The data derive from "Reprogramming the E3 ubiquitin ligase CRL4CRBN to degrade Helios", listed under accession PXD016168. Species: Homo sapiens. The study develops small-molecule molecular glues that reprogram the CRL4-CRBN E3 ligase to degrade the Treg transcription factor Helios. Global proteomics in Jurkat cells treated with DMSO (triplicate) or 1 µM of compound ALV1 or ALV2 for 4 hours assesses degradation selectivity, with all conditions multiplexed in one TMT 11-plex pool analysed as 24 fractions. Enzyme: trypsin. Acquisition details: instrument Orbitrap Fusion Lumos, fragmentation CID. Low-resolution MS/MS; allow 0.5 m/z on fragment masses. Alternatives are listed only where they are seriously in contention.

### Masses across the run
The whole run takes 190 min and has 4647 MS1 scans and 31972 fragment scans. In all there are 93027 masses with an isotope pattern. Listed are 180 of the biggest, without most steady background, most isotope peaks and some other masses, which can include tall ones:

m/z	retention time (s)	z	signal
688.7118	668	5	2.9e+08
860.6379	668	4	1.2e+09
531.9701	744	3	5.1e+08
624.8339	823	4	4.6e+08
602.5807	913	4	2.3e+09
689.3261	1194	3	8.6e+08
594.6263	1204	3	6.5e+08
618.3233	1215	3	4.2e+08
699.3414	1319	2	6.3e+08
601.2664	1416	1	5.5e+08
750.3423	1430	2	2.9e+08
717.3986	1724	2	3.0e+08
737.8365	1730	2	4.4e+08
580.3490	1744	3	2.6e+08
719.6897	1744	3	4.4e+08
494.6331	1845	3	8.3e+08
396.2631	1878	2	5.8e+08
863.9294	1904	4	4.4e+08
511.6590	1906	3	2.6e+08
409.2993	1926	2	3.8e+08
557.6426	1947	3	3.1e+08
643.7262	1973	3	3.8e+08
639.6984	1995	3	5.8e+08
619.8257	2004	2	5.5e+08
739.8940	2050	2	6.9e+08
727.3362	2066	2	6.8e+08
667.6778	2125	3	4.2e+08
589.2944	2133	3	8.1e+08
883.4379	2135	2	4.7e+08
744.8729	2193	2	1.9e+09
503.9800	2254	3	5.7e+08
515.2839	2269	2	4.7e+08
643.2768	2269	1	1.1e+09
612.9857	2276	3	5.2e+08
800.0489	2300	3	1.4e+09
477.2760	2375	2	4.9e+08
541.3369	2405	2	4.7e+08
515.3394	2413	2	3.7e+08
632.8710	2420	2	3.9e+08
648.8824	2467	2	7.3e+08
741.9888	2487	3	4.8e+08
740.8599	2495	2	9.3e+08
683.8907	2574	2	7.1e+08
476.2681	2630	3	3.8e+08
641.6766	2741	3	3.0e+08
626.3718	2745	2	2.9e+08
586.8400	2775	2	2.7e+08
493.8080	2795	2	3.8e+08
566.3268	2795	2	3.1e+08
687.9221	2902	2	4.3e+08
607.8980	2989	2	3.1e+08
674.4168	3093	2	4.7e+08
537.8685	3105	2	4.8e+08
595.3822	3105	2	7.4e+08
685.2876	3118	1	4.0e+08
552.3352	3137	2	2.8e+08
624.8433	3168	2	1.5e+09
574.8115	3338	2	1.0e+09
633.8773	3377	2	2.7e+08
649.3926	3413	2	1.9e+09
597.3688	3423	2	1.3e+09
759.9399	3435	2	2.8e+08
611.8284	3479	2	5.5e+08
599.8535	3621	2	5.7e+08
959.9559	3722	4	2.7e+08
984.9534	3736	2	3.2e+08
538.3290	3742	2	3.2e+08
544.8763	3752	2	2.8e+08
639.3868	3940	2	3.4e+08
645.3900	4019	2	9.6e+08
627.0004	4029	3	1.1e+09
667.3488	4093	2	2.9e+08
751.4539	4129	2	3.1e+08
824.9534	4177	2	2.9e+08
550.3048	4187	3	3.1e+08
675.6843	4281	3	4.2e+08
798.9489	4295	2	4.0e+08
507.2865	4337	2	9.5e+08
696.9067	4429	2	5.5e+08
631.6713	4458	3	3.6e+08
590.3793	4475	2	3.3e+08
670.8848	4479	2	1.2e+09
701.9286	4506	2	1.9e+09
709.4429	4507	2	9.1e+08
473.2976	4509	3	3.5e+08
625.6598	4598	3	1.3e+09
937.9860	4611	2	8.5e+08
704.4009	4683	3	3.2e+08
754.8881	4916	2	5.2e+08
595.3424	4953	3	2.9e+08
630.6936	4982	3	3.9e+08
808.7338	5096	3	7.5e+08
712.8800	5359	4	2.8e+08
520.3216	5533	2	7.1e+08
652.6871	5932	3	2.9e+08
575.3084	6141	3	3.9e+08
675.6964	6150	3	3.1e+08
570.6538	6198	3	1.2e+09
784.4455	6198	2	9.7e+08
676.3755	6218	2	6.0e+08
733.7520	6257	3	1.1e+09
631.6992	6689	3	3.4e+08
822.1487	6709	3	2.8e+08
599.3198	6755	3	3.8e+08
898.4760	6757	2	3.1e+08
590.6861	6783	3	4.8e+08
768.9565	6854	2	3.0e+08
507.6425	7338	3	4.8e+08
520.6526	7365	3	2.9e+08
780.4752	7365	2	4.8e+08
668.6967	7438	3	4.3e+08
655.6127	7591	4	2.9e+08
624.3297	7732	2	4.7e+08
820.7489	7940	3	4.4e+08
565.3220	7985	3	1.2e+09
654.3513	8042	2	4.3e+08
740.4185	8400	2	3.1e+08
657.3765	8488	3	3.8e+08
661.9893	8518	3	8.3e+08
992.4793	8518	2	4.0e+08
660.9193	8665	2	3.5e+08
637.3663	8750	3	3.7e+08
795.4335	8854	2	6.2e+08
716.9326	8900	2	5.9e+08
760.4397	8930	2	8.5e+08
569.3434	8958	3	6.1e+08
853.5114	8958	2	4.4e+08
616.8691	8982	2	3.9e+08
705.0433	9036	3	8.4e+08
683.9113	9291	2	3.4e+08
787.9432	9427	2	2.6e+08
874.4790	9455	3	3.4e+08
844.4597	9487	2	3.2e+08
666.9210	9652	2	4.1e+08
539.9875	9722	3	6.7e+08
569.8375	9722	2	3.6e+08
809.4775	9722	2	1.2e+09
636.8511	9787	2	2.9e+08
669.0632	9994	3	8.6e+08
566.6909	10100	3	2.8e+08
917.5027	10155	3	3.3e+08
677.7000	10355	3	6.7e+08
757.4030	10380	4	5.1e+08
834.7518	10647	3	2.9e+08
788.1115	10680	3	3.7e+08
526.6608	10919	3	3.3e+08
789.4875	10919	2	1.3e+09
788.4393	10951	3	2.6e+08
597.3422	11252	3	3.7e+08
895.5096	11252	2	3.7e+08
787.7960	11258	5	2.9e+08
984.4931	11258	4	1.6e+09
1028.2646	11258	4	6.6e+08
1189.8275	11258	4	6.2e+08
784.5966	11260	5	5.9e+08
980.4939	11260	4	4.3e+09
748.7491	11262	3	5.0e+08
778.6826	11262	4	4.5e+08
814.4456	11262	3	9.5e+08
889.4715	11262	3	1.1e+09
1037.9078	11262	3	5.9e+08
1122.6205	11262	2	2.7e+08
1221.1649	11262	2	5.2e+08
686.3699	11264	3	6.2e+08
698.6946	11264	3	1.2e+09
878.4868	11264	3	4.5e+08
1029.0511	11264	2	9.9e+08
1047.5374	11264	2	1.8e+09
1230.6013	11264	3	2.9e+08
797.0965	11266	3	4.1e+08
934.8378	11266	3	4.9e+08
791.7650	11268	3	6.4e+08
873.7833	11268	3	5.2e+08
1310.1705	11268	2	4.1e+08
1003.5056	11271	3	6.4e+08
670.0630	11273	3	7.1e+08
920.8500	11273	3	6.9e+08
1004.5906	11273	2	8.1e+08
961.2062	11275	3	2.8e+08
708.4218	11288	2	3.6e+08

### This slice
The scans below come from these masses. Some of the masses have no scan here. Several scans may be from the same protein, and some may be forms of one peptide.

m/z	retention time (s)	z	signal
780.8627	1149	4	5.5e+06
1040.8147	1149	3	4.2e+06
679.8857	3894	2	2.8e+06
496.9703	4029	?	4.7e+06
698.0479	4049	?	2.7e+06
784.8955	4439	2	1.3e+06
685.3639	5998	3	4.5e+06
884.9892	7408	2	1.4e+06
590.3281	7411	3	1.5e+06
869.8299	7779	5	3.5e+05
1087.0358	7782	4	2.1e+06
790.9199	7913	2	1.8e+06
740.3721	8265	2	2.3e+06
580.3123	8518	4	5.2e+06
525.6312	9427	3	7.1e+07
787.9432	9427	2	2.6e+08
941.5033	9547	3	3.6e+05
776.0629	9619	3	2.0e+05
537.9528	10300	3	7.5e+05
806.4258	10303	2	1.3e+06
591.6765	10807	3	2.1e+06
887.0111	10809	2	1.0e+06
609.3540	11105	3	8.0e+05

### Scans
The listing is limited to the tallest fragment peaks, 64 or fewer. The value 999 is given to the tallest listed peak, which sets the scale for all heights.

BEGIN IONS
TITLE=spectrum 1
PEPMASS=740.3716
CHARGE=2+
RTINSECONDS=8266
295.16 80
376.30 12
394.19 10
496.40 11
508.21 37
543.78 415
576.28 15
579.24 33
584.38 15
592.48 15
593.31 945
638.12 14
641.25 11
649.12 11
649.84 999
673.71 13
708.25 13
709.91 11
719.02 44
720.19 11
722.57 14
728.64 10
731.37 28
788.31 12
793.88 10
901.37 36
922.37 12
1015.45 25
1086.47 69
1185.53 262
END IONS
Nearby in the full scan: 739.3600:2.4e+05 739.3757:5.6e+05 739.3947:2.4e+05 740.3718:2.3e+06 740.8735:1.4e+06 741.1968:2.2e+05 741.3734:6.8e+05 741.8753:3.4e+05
Interpreted peaks:
y2 295.16
y3 394.19
y5 579.24
b3 576.28
b5 788.31
b6 901.37
b7 1015.45
b8 1086.47
b9 1185.53
precursor-H2O++ 731.37
Call: (+229.16)-C(+57.02)ADPDLNAVLY, probability 90%
Protein: Tetratricopeptide repeat protein 4 (TTC4, O95801)

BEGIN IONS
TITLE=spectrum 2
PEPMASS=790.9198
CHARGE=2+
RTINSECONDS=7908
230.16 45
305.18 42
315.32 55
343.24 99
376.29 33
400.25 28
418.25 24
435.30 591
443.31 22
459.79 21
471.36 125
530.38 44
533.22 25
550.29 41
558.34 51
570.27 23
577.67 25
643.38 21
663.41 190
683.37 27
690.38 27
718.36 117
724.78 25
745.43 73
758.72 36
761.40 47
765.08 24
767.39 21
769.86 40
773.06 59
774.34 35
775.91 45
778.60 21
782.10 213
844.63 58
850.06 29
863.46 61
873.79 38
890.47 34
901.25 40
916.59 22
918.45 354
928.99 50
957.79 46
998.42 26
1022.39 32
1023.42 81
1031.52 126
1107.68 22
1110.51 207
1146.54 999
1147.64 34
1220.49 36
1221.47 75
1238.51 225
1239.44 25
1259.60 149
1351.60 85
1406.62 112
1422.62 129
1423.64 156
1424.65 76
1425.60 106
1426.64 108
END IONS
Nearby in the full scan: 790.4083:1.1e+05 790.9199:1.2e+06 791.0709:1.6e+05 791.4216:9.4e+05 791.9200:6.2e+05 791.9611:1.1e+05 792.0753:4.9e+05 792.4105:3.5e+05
Interpreted peaks:
y3 435.30
y4 550.29
y5 663.41
y7 863.46
y8 1023.42
y9 1110.51
y10 1238.51
b1 343.24
b2 471.36
b3 558.34
b4 718.36
b6 918.45
b7 1031.52
b8 1146.54
b9 1259.60
b10 1406.62
y2-NH3 305.18
y3-NH3 418.25
y4-NH3 533.22
y6-H2O 774.34
y10-H2O 1220.49
y10-NH3 1221.47
a1 315.32
a2 443.31
a3 530.38
a4 690.38
a5 761.40
a6 890.47
precursor-H2O++ 782.10
b8 isotope 1147.64
y10 isotope 1239.44
Call: (+229.16)-LQSC(+57.02)AEIDLFR, probability 99%
Protein: Kelch-like protein 26 (KLHL26, Q53HC5)

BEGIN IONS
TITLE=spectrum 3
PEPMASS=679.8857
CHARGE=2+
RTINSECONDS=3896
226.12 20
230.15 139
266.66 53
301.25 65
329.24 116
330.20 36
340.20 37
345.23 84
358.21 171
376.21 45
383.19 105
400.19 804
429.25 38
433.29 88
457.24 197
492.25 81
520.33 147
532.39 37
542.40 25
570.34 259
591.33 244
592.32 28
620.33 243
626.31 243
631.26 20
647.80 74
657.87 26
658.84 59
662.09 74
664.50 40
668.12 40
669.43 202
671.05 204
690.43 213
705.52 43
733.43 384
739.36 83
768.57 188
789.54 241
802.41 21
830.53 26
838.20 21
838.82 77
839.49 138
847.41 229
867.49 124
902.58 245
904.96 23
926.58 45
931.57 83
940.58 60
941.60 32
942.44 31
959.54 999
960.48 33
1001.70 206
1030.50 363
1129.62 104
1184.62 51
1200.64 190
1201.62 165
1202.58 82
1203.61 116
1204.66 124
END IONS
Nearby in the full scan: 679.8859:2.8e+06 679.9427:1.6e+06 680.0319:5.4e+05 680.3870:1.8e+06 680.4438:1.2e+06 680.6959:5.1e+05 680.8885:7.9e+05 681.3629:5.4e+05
Interpreted peaks:
y4 400.19
y6 626.31
y7 739.36
y8 867.49
y9 1030.50
b1 329.24
b2 492.25
b3 620.33
b4 733.43
b5 830.53
b6 959.54
b9 1184.62
y4-NH3 383.19
a1 301.25
a4 705.52
a5 802.41
a6 931.57
precursor-H2O++ 671.05
b6 isotope 960.48
Call: (+229.16)-VYQLPEPGAR, probability 99%
Protein: Kelch-like protein 26 (KLHL26, Q53HC5)

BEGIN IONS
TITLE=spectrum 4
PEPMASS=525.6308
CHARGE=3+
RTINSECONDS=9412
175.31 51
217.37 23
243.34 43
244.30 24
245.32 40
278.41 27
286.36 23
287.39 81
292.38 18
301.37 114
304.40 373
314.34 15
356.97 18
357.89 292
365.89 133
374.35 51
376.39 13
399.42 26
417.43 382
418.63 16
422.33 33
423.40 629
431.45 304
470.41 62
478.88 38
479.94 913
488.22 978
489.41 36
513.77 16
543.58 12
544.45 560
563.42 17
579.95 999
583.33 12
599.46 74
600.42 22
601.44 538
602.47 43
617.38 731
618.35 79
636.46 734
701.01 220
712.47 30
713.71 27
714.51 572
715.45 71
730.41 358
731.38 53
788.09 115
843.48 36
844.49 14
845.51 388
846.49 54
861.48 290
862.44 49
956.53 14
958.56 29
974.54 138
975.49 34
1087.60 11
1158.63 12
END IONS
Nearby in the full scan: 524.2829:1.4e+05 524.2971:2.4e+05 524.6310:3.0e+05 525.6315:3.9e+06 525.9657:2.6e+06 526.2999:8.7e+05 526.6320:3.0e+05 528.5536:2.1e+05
Interpreted peaks:
y2 304.40
y3 417.43
y5 617.38
y6 730.41
y6++ 365.89
y7 861.48
y7++ 431.45
y8 974.54
b1 287.39
b4 601.44
b4++ 301.37
b5 714.51
b5++ 357.89
b6 845.51
b6++ 423.40
b7 958.56
b7++ 479.94
b9 1158.63
b9++ 579.95
b10++ 636.46
b11++ 701.01
y6-H2O 712.47
y7-H2O 843.48
y7-H2O++ 422.33
y8-H2O++ 478.88
y4 or b3 488.22
b8++ or y9++ 544.45
b4 isotope 602.47
y5 isotope 618.35
b5 isotope 715.45
y6 isotope 731.38
y7-H2O isotope 844.49
b6 isotope 846.49
y7 isotope 862.44
y8 isotope 975.49
Call: (+229.16)-GNSIIMLEALER, probability 99%
Protein: Putative small nuclear ribonucleoprotein G-like protein 15 (SNRPGP15, A8MWD9) (or a close relative)

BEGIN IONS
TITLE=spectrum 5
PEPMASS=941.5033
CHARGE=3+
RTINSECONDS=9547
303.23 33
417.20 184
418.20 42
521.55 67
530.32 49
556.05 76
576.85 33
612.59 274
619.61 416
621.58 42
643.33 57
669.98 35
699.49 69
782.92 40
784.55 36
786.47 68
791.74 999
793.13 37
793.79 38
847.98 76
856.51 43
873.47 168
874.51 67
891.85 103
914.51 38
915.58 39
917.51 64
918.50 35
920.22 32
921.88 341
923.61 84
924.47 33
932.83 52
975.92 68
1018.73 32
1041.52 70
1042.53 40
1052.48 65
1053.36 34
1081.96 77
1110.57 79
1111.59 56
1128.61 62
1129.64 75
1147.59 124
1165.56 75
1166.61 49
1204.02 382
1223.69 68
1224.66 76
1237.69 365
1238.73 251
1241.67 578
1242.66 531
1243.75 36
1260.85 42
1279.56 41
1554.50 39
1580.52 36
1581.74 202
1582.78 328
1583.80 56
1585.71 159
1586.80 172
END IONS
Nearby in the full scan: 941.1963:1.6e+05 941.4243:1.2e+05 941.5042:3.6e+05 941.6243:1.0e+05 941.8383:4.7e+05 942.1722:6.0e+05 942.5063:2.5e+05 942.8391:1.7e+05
Interpreted peaks:
y2 303.23
y3 417.20
y4 530.32
y5 643.33
y11 1237.69
y11++ 619.61
y12++ 699.49
y14 1581.74
y14++ 791.74
y15++ 847.98
y16++ 891.85
b5 786.47
b6 873.47
b8 1041.52
b9 1128.61
b10 1241.67
b13 1585.71
b20++ 1147.59
b21++ 1204.02
b22++ 1260.85
b6-NH3 856.51
b9-H2O 1110.57
b10-H2O 1223.69
b10-NH3 1224.66
b13-H2O++ 784.55
y3 isotope 418.20
b6 isotope 874.51
b8 isotope 1042.53
y11 isotope 1238.73
b10 isotope 1242.66
b13 isotope 1586.80
Call: (+229.16)-VQLSESPASLPSC(+57.02)PPVETALINQR, probability 90%
Protein: Isoform 2 of Autophagy-related protein 2 homolog A (ATG2A, Q2TAZ0-3)

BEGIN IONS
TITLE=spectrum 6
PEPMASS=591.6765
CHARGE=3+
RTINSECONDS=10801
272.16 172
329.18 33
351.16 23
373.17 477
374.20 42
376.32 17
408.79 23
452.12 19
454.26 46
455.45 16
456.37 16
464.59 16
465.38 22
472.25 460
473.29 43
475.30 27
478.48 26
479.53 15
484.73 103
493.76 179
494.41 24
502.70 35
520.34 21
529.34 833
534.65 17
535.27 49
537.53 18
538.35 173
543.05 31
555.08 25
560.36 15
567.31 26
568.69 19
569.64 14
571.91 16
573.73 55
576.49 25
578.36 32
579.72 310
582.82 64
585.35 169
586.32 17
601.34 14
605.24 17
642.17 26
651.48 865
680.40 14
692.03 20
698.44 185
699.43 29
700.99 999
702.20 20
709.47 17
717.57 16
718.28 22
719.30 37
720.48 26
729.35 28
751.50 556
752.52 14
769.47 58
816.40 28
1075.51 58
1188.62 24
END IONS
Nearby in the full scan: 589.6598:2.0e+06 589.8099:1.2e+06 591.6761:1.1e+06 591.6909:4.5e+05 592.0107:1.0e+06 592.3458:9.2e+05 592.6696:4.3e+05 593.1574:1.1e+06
Interpreted peaks:
y2 272.16
y3 373.17
y4 472.25
y5 585.35
y6 698.44
y7 769.47
b3 475.30
b6 816.40
b8++ 502.70
b9 1075.51
b9++ 538.35
b10 1188.62
b11++ 651.48
b12++ 700.99
b13++ 751.50
y4-H2O 454.26
y5-H2O 567.31
b8-H2O++ 493.76
b9-H2O++ 529.34
b12-H2O++ 692.03
y3 isotope 374.20
y4-H2O isotope 455.45
y4 isotope 473.29
y5 isotope 586.32
y6 isotope 699.43
Call: (+229.16)-GGMLLDSTALLVTPR, probability 99%
Protein: Synaptojanin-2 (SYNJ2, O15056)

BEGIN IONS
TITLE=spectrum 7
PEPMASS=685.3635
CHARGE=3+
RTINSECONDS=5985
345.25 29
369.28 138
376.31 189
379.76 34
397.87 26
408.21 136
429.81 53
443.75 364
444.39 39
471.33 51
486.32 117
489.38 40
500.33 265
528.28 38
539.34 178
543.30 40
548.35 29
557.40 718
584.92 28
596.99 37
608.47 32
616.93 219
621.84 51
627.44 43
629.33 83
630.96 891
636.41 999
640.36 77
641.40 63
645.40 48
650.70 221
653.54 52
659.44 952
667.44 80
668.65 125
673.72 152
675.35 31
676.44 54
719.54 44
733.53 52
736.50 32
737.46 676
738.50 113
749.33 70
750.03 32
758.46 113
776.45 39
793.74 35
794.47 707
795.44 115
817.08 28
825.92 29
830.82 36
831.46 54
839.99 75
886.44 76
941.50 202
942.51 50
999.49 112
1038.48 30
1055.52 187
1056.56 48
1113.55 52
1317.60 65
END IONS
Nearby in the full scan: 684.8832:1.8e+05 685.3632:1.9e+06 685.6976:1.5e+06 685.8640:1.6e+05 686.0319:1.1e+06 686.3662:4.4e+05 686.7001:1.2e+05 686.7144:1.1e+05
Interpreted peaks:
y1 376.31
y2 539.34
y3 640.36
y4 737.46
y4++ 369.28
y5 794.47
y5++ 397.87
y6 941.50
y6++ 471.33
y7 1055.52
y7++ 528.28
y8++ 584.92
b1 345.25
b3 629.33
b4++ 379.76
b5++ 408.21
b6 886.44
b6++ 443.75
b7 999.49
b7++ 500.33
b8 1113.55
b8++ 557.40
b9++ 630.96
b10 1317.60
b10++ 659.44
b13++ 839.99
y5-H2O 776.45
b9-H2O++ 621.84
b4 or b12++ 758.46
y4 isotope 738.50
y5 isotope 795.44
y6 isotope 942.51
y7 isotope 1056.56
Call: (+229.16)-DFHEGAINFGPTYK(+229.16), probability 99%
Protein: Synaptojanin-2 (SYNJ2, O15056)

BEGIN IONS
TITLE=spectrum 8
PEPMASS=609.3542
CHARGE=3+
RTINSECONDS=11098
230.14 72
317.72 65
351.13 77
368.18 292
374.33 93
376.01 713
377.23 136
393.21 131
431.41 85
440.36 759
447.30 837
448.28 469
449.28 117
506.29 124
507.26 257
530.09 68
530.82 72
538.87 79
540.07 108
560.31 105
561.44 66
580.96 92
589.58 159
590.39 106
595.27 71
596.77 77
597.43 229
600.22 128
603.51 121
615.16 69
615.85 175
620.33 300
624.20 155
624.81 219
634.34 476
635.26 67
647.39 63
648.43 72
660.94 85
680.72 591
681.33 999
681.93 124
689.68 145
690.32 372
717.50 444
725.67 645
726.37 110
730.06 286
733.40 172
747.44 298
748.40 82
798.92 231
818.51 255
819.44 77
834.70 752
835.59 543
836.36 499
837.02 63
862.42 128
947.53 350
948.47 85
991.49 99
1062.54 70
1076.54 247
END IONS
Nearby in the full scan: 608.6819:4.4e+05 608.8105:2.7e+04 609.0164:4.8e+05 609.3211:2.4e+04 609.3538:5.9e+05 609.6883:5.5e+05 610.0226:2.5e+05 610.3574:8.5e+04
Interpreted peaks:
y1 376.01
y9++ 596.77
y10++ 660.94
y11++ 717.50
b1 393.21
b2 506.29
b3 634.34
b3++ 317.72
b5 862.42
b9++ 624.20
b11++ 725.67
precursor-H2O+++ 603.51
b3 isotope 635.26
Call: (+229.16)-YLQDLPTVSFGK(+229.16), probability 55% or something else, probability 45%
Protein: E3 ubiquitin-protein ligase ZSWIM2 (ZSWIM2, Q8NEG5), if the peptide is right

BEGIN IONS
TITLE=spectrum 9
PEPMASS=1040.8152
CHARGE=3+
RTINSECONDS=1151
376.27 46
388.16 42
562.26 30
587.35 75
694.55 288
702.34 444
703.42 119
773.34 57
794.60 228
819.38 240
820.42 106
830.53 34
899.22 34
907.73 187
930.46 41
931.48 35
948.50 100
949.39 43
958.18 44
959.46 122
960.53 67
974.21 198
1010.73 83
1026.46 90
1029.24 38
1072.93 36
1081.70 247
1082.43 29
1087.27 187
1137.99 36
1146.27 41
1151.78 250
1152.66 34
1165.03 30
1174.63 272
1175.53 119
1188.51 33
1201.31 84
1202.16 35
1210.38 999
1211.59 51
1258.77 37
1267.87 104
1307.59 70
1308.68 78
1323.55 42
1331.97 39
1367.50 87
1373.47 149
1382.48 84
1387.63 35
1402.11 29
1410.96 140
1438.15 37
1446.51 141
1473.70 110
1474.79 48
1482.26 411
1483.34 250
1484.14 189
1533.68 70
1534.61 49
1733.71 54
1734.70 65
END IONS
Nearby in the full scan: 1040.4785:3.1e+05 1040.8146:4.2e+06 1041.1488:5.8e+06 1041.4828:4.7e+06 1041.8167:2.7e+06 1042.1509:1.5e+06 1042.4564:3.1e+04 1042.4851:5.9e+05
Interpreted peaks:
y1 376.27
y3 562.26
y5 819.38
y6 948.50
y10++ 694.55
y12++ 794.60
y14++ 907.73
y15++ 958.18
y17++ 1081.70
y18++ 1146.27
y20++ 1210.38
y21++ 1267.87
y23++ 1367.50
y24++ 1410.96
b2 388.16
b4 587.35
b5 702.34
b6 773.34
b7 830.53
b8 959.46
b11 1307.59
b13 1533.68
b15 1733.71
b17++ 974.21
b19++ 1087.27
b20++ 1151.78
b23++ 1308.68
b24++ 1373.47
y6-H2O 930.46
b10-H2O 1188.51
y8 or y19++ 1174.63
b5 isotope 703.42
y5 isotope 820.42
y6 isotope 949.39
b8 isotope 960.53
b13 isotope 1534.61
b15 isotope 1734.70
Call: (+229.16)-ASAQDAGESC(+57.02)TPEAEGRPEEPC(+57.02)GEK(+229.16), probability 99%
Protein: DNA replication factor Cdt1 (CDT1, Q9H211)

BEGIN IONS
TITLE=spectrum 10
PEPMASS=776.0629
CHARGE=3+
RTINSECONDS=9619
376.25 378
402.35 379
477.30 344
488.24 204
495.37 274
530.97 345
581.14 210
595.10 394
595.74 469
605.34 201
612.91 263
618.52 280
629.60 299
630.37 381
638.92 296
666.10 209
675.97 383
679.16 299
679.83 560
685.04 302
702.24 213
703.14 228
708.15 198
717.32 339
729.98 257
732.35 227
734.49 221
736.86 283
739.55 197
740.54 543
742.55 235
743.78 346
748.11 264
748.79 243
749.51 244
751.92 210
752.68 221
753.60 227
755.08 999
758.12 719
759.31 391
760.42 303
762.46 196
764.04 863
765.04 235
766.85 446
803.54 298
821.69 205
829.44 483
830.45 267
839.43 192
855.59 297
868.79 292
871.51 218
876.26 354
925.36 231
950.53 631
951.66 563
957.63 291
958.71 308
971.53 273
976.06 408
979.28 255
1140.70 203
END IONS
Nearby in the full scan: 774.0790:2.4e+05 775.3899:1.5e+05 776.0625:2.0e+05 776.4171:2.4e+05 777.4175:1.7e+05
Interpreted peaks:
y4 488.24
y8 950.53
b5 803.54
b5++ 402.35
b6++ 495.37
b7++ 530.97
b9++ 638.92
b11++ 717.32
b15++ 976.06
b6-H2O 971.53
Call: (+229.16)-YSGEHWAESVGYLEISLR at M+1, probability 99%
Protein: Cartilage-associated protein (CRTAP, O75718)

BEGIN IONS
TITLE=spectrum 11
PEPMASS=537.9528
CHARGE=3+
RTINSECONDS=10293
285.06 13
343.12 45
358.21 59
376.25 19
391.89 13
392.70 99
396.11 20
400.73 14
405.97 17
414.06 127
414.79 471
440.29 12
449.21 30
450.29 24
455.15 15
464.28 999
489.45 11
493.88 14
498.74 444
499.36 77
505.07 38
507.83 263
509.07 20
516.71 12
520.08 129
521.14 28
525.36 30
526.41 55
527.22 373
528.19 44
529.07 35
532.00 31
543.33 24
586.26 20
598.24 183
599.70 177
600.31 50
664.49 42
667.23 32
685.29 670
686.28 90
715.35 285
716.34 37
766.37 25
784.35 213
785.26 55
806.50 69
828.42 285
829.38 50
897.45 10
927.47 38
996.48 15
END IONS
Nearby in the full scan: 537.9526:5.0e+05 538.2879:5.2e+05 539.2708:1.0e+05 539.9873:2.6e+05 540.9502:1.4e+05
Interpreted peaks:
y2 285.06
y3 414.06
y4 527.22
y5 598.24
y6 685.29
y6++ 343.12
y7 784.35
y7++ 392.70
y8 897.45
y8++ 449.21
b3 586.26
b4 715.35
b5 828.42
b5++ 414.79
b6 927.47
b6++ 464.28
b7++ 507.83
b8++ 543.33
b9++ 599.70
b10++ 664.49
y3-H2O 396.11
y6-H2O 667.23
y7-H2O 766.37
b7-H2O++ 498.74
y4 isotope 528.19
y6 isotope 686.28
b4 isotope 716.34
y7 isotope 785.26
b5 isotope 829.38
Call: (+229.16)-ELNELVSAIEEH, probability 99%
Protein: Phosphopentomutase (PGM2, Q96G03)

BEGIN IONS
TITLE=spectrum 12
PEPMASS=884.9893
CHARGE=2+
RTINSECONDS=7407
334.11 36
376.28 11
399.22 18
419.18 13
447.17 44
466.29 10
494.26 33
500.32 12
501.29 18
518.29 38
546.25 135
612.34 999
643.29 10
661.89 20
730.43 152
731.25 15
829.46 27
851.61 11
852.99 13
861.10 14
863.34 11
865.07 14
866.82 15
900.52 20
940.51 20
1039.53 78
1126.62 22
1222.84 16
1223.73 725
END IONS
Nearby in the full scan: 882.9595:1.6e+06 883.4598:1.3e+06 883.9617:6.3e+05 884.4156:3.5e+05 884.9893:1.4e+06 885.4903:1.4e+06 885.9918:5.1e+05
Interpreted peaks:
y1 376.28
y4 730.43
y5 829.46
y6 900.52
y8 1126.62
y9 1223.73
y9++ 612.34
y10++ 661.89
b3 334.11
b4 447.17
b5 546.25
b6 643.29
b9 940.51
b10 1039.53
a5 518.29
y4 isotope 731.25
Call: AFDLVPPEAVPEQK(+229.16), probability 99%
Protein: Phosphopentomutase (PGM2, Q96G03)

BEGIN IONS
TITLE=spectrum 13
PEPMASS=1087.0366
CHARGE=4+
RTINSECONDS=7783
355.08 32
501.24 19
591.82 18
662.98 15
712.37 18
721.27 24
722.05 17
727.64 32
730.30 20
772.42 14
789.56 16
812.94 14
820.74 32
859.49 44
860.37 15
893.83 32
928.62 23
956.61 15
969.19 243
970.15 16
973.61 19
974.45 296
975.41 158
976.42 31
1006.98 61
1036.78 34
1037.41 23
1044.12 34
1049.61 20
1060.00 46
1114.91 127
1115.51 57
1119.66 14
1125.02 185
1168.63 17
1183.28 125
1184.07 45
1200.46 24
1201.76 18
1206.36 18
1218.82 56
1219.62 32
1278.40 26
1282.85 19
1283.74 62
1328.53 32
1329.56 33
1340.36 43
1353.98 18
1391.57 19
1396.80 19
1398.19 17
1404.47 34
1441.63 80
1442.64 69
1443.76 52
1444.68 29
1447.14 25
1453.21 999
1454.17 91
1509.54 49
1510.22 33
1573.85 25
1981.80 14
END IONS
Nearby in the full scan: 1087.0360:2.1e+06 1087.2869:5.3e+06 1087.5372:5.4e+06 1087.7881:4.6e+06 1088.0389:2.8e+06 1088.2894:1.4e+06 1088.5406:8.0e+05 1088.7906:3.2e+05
Interpreted peaks:
y12++ 727.64
y14++ 820.74
y16++ 928.62
y18++ 1036.78
y20++ 1114.91
y21++ 1183.28
y22++ 1218.82
y25++ 1404.47
y26++ 1453.21
y26+++ 969.19
y27++ 1509.54
y30+++ 1125.02
b5 730.30
b6 859.49
b7 974.45
b9 1200.46
b10 1328.53
b11 1441.63
b25++ 1447.14
b6 isotope 860.37
b7 isotope 975.41
b11 isotope 1442.64
Call: (+229.16)-EAATQEDPEQLPELEAHGVSESEGEERPVAEEEILLR, probability 99%
Protein: U3 small nucleolar RNA-associated protein 14 homolog A (UTP14A, Q9BVJ6)

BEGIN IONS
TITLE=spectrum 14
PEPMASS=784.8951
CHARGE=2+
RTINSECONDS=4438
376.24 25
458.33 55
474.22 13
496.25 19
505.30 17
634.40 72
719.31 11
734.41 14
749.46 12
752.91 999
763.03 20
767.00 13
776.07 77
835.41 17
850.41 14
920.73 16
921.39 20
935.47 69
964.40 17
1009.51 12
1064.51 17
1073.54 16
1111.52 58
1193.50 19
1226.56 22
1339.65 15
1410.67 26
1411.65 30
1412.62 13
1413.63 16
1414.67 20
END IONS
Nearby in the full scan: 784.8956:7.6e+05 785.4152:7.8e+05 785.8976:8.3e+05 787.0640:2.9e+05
Interpreted peaks:
y4 496.25
b7 1073.54
precursor-H2O++ 776.07
Call: (+229.16)-DELM(+15.99)PLESAYR, probability 80% or something else, probability 20%
Protein: Cartilage-associated protein (CRTAP, O75718), if the peptide is right

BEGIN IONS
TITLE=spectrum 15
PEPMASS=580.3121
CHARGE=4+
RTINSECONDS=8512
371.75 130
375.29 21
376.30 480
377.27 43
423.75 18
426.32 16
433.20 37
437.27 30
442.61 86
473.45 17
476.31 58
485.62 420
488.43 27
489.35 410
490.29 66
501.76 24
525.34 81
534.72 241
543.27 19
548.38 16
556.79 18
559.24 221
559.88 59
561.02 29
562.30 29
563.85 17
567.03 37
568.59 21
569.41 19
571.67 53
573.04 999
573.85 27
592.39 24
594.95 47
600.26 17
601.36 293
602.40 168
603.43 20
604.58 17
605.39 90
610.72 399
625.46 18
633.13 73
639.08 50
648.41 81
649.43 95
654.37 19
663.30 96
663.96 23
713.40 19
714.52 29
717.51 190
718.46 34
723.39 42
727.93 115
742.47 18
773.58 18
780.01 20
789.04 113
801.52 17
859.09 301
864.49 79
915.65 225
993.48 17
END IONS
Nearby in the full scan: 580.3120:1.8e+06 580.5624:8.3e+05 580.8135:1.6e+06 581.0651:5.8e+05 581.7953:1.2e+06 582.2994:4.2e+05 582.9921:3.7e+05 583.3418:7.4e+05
Interpreted peaks:
y1 376.30
y2 489.35
y3 602.40
y4 717.51
y5 864.49
y8++ 601.36
y10++ 723.39
y11++ 789.04
b3 605.39
b4++ 371.75
b5++ 437.27
b6++ 501.76
b7++ 559.24
b8++ 594.95
b9++ 663.30
b9+++ 442.61
b10++ 727.93
b10+++ 485.62
b11+++ 534.72
b12++ 859.09
b12+++ 573.04
b13++ 915.65
b13+++ 610.72
b14+++ 648.41
y8-H2O++ 592.39
y1 isotope 377.27
y2 isotope 490.29
y3 isotope 603.43
y4 isotope 718.46
Call: (+229.16)-LYVHMEDAHEFDLLK(+229.16), probability 99%
Protein: Zinc finger protein 277 (ZNF277, Q9NRM2)

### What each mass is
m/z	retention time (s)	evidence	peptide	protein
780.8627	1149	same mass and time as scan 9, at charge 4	(+229.16)-ASAQDAGESC(+57.02)TPEAEGRPEEPC(+57.02)GEK(+229.16)	CDT1
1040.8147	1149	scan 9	(+229.16)-ASAQDAGESC(+57.02)TPEAEGRPEEPC(+57.02)GEK(+229.16)	CDT1
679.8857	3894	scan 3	(+229.16)-VYQLPEPGAR	KLHL26
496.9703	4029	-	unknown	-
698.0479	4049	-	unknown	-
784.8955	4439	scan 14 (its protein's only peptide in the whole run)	(+229.16)-DELM(+15.99)PLESAYR (uncertain)	CRTAP, if the peptide is right (rests on one peptide)
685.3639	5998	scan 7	(+229.16)-DFHEGAINFGPTYK(+229.16)	SYNJ2
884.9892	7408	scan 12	AFDLVPPEAVPEQK(+229.16)	PGM2
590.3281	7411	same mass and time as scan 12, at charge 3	AFDLVPPEAVPEQK(+229.16)	PGM2
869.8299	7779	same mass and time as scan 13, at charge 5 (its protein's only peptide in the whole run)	(+229.16)-EAATQEDPEQLPELEAHGVSESEGEERPVAEEEILLR	UTP14A (rests on one peptide)
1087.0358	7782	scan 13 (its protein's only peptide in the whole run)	(+229.16)-EAATQEDPEQLPELEAHGVSESEGEERPVAEEEILLR	UTP14A (rests on one peptide)
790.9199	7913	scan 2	(+229.16)-LQSC(+57.02)AEIDLFR	KLHL26
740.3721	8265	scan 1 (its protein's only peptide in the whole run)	(+229.16)-C(+57.02)ADPDLNAVLY	TTC4 (rests on one peptide)
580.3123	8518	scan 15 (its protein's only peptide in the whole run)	(+229.16)-LYVHMEDAHEFDLLK(+229.16)	ZNF277 (rests on one peptide)
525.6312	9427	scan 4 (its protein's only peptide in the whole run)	(+229.16)-GNSIIMLEALER	SNRPGP15 (or a close relative) (rests on one peptide)
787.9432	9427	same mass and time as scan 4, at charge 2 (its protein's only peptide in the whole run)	(+229.16)-GNSIIMLEALER	SNRPGP15 (or a close relative) (rests on one peptide)
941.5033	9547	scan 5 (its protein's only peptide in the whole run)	(+229.16)-VQLSESPASLPSC(+57.02)PPVETALINQR	ATG2A (rests on one peptide)
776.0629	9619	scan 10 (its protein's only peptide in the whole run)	(+229.16)-YSGEHWAESVGYLEISLR at M+1	CRTAP (rests on one peptide)
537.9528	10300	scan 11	(+229.16)-ELNELVSAIEEH	PGM2
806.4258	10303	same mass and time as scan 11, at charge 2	(+229.16)-ELNELVSAIEEH	PGM2
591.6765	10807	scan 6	(+229.16)-GGMLLDSTALLVTPR	SYNJ2
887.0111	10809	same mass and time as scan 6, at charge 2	(+229.16)-GGMLLDSTALLVTPR	SYNJ2
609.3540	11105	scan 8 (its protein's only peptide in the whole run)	(+229.16)-YLQDLPTVSFGK(+229.16) (uncertain)	ZSWIM2, if the peptide is right (rests on one peptide)

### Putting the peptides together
- Scans 2 and 3: 2 peptides of Kelch-like protein 26 (KLHL26, Q53HC5). These scans cover residues 218-228 and 330-339 of its 615 residues.
- Scans 6 and 7: 2 peptides of Synaptojanin-2 (SYNJ2, O15056). These scans cover residues 498-512 and 768-781 of its 1496 residues.
- Scans 11 and 12: 2 peptides of Phosphopentomutase (PGM2, Q96G03). These scans cover residues 269-282 and 587-598 of its 612 residues.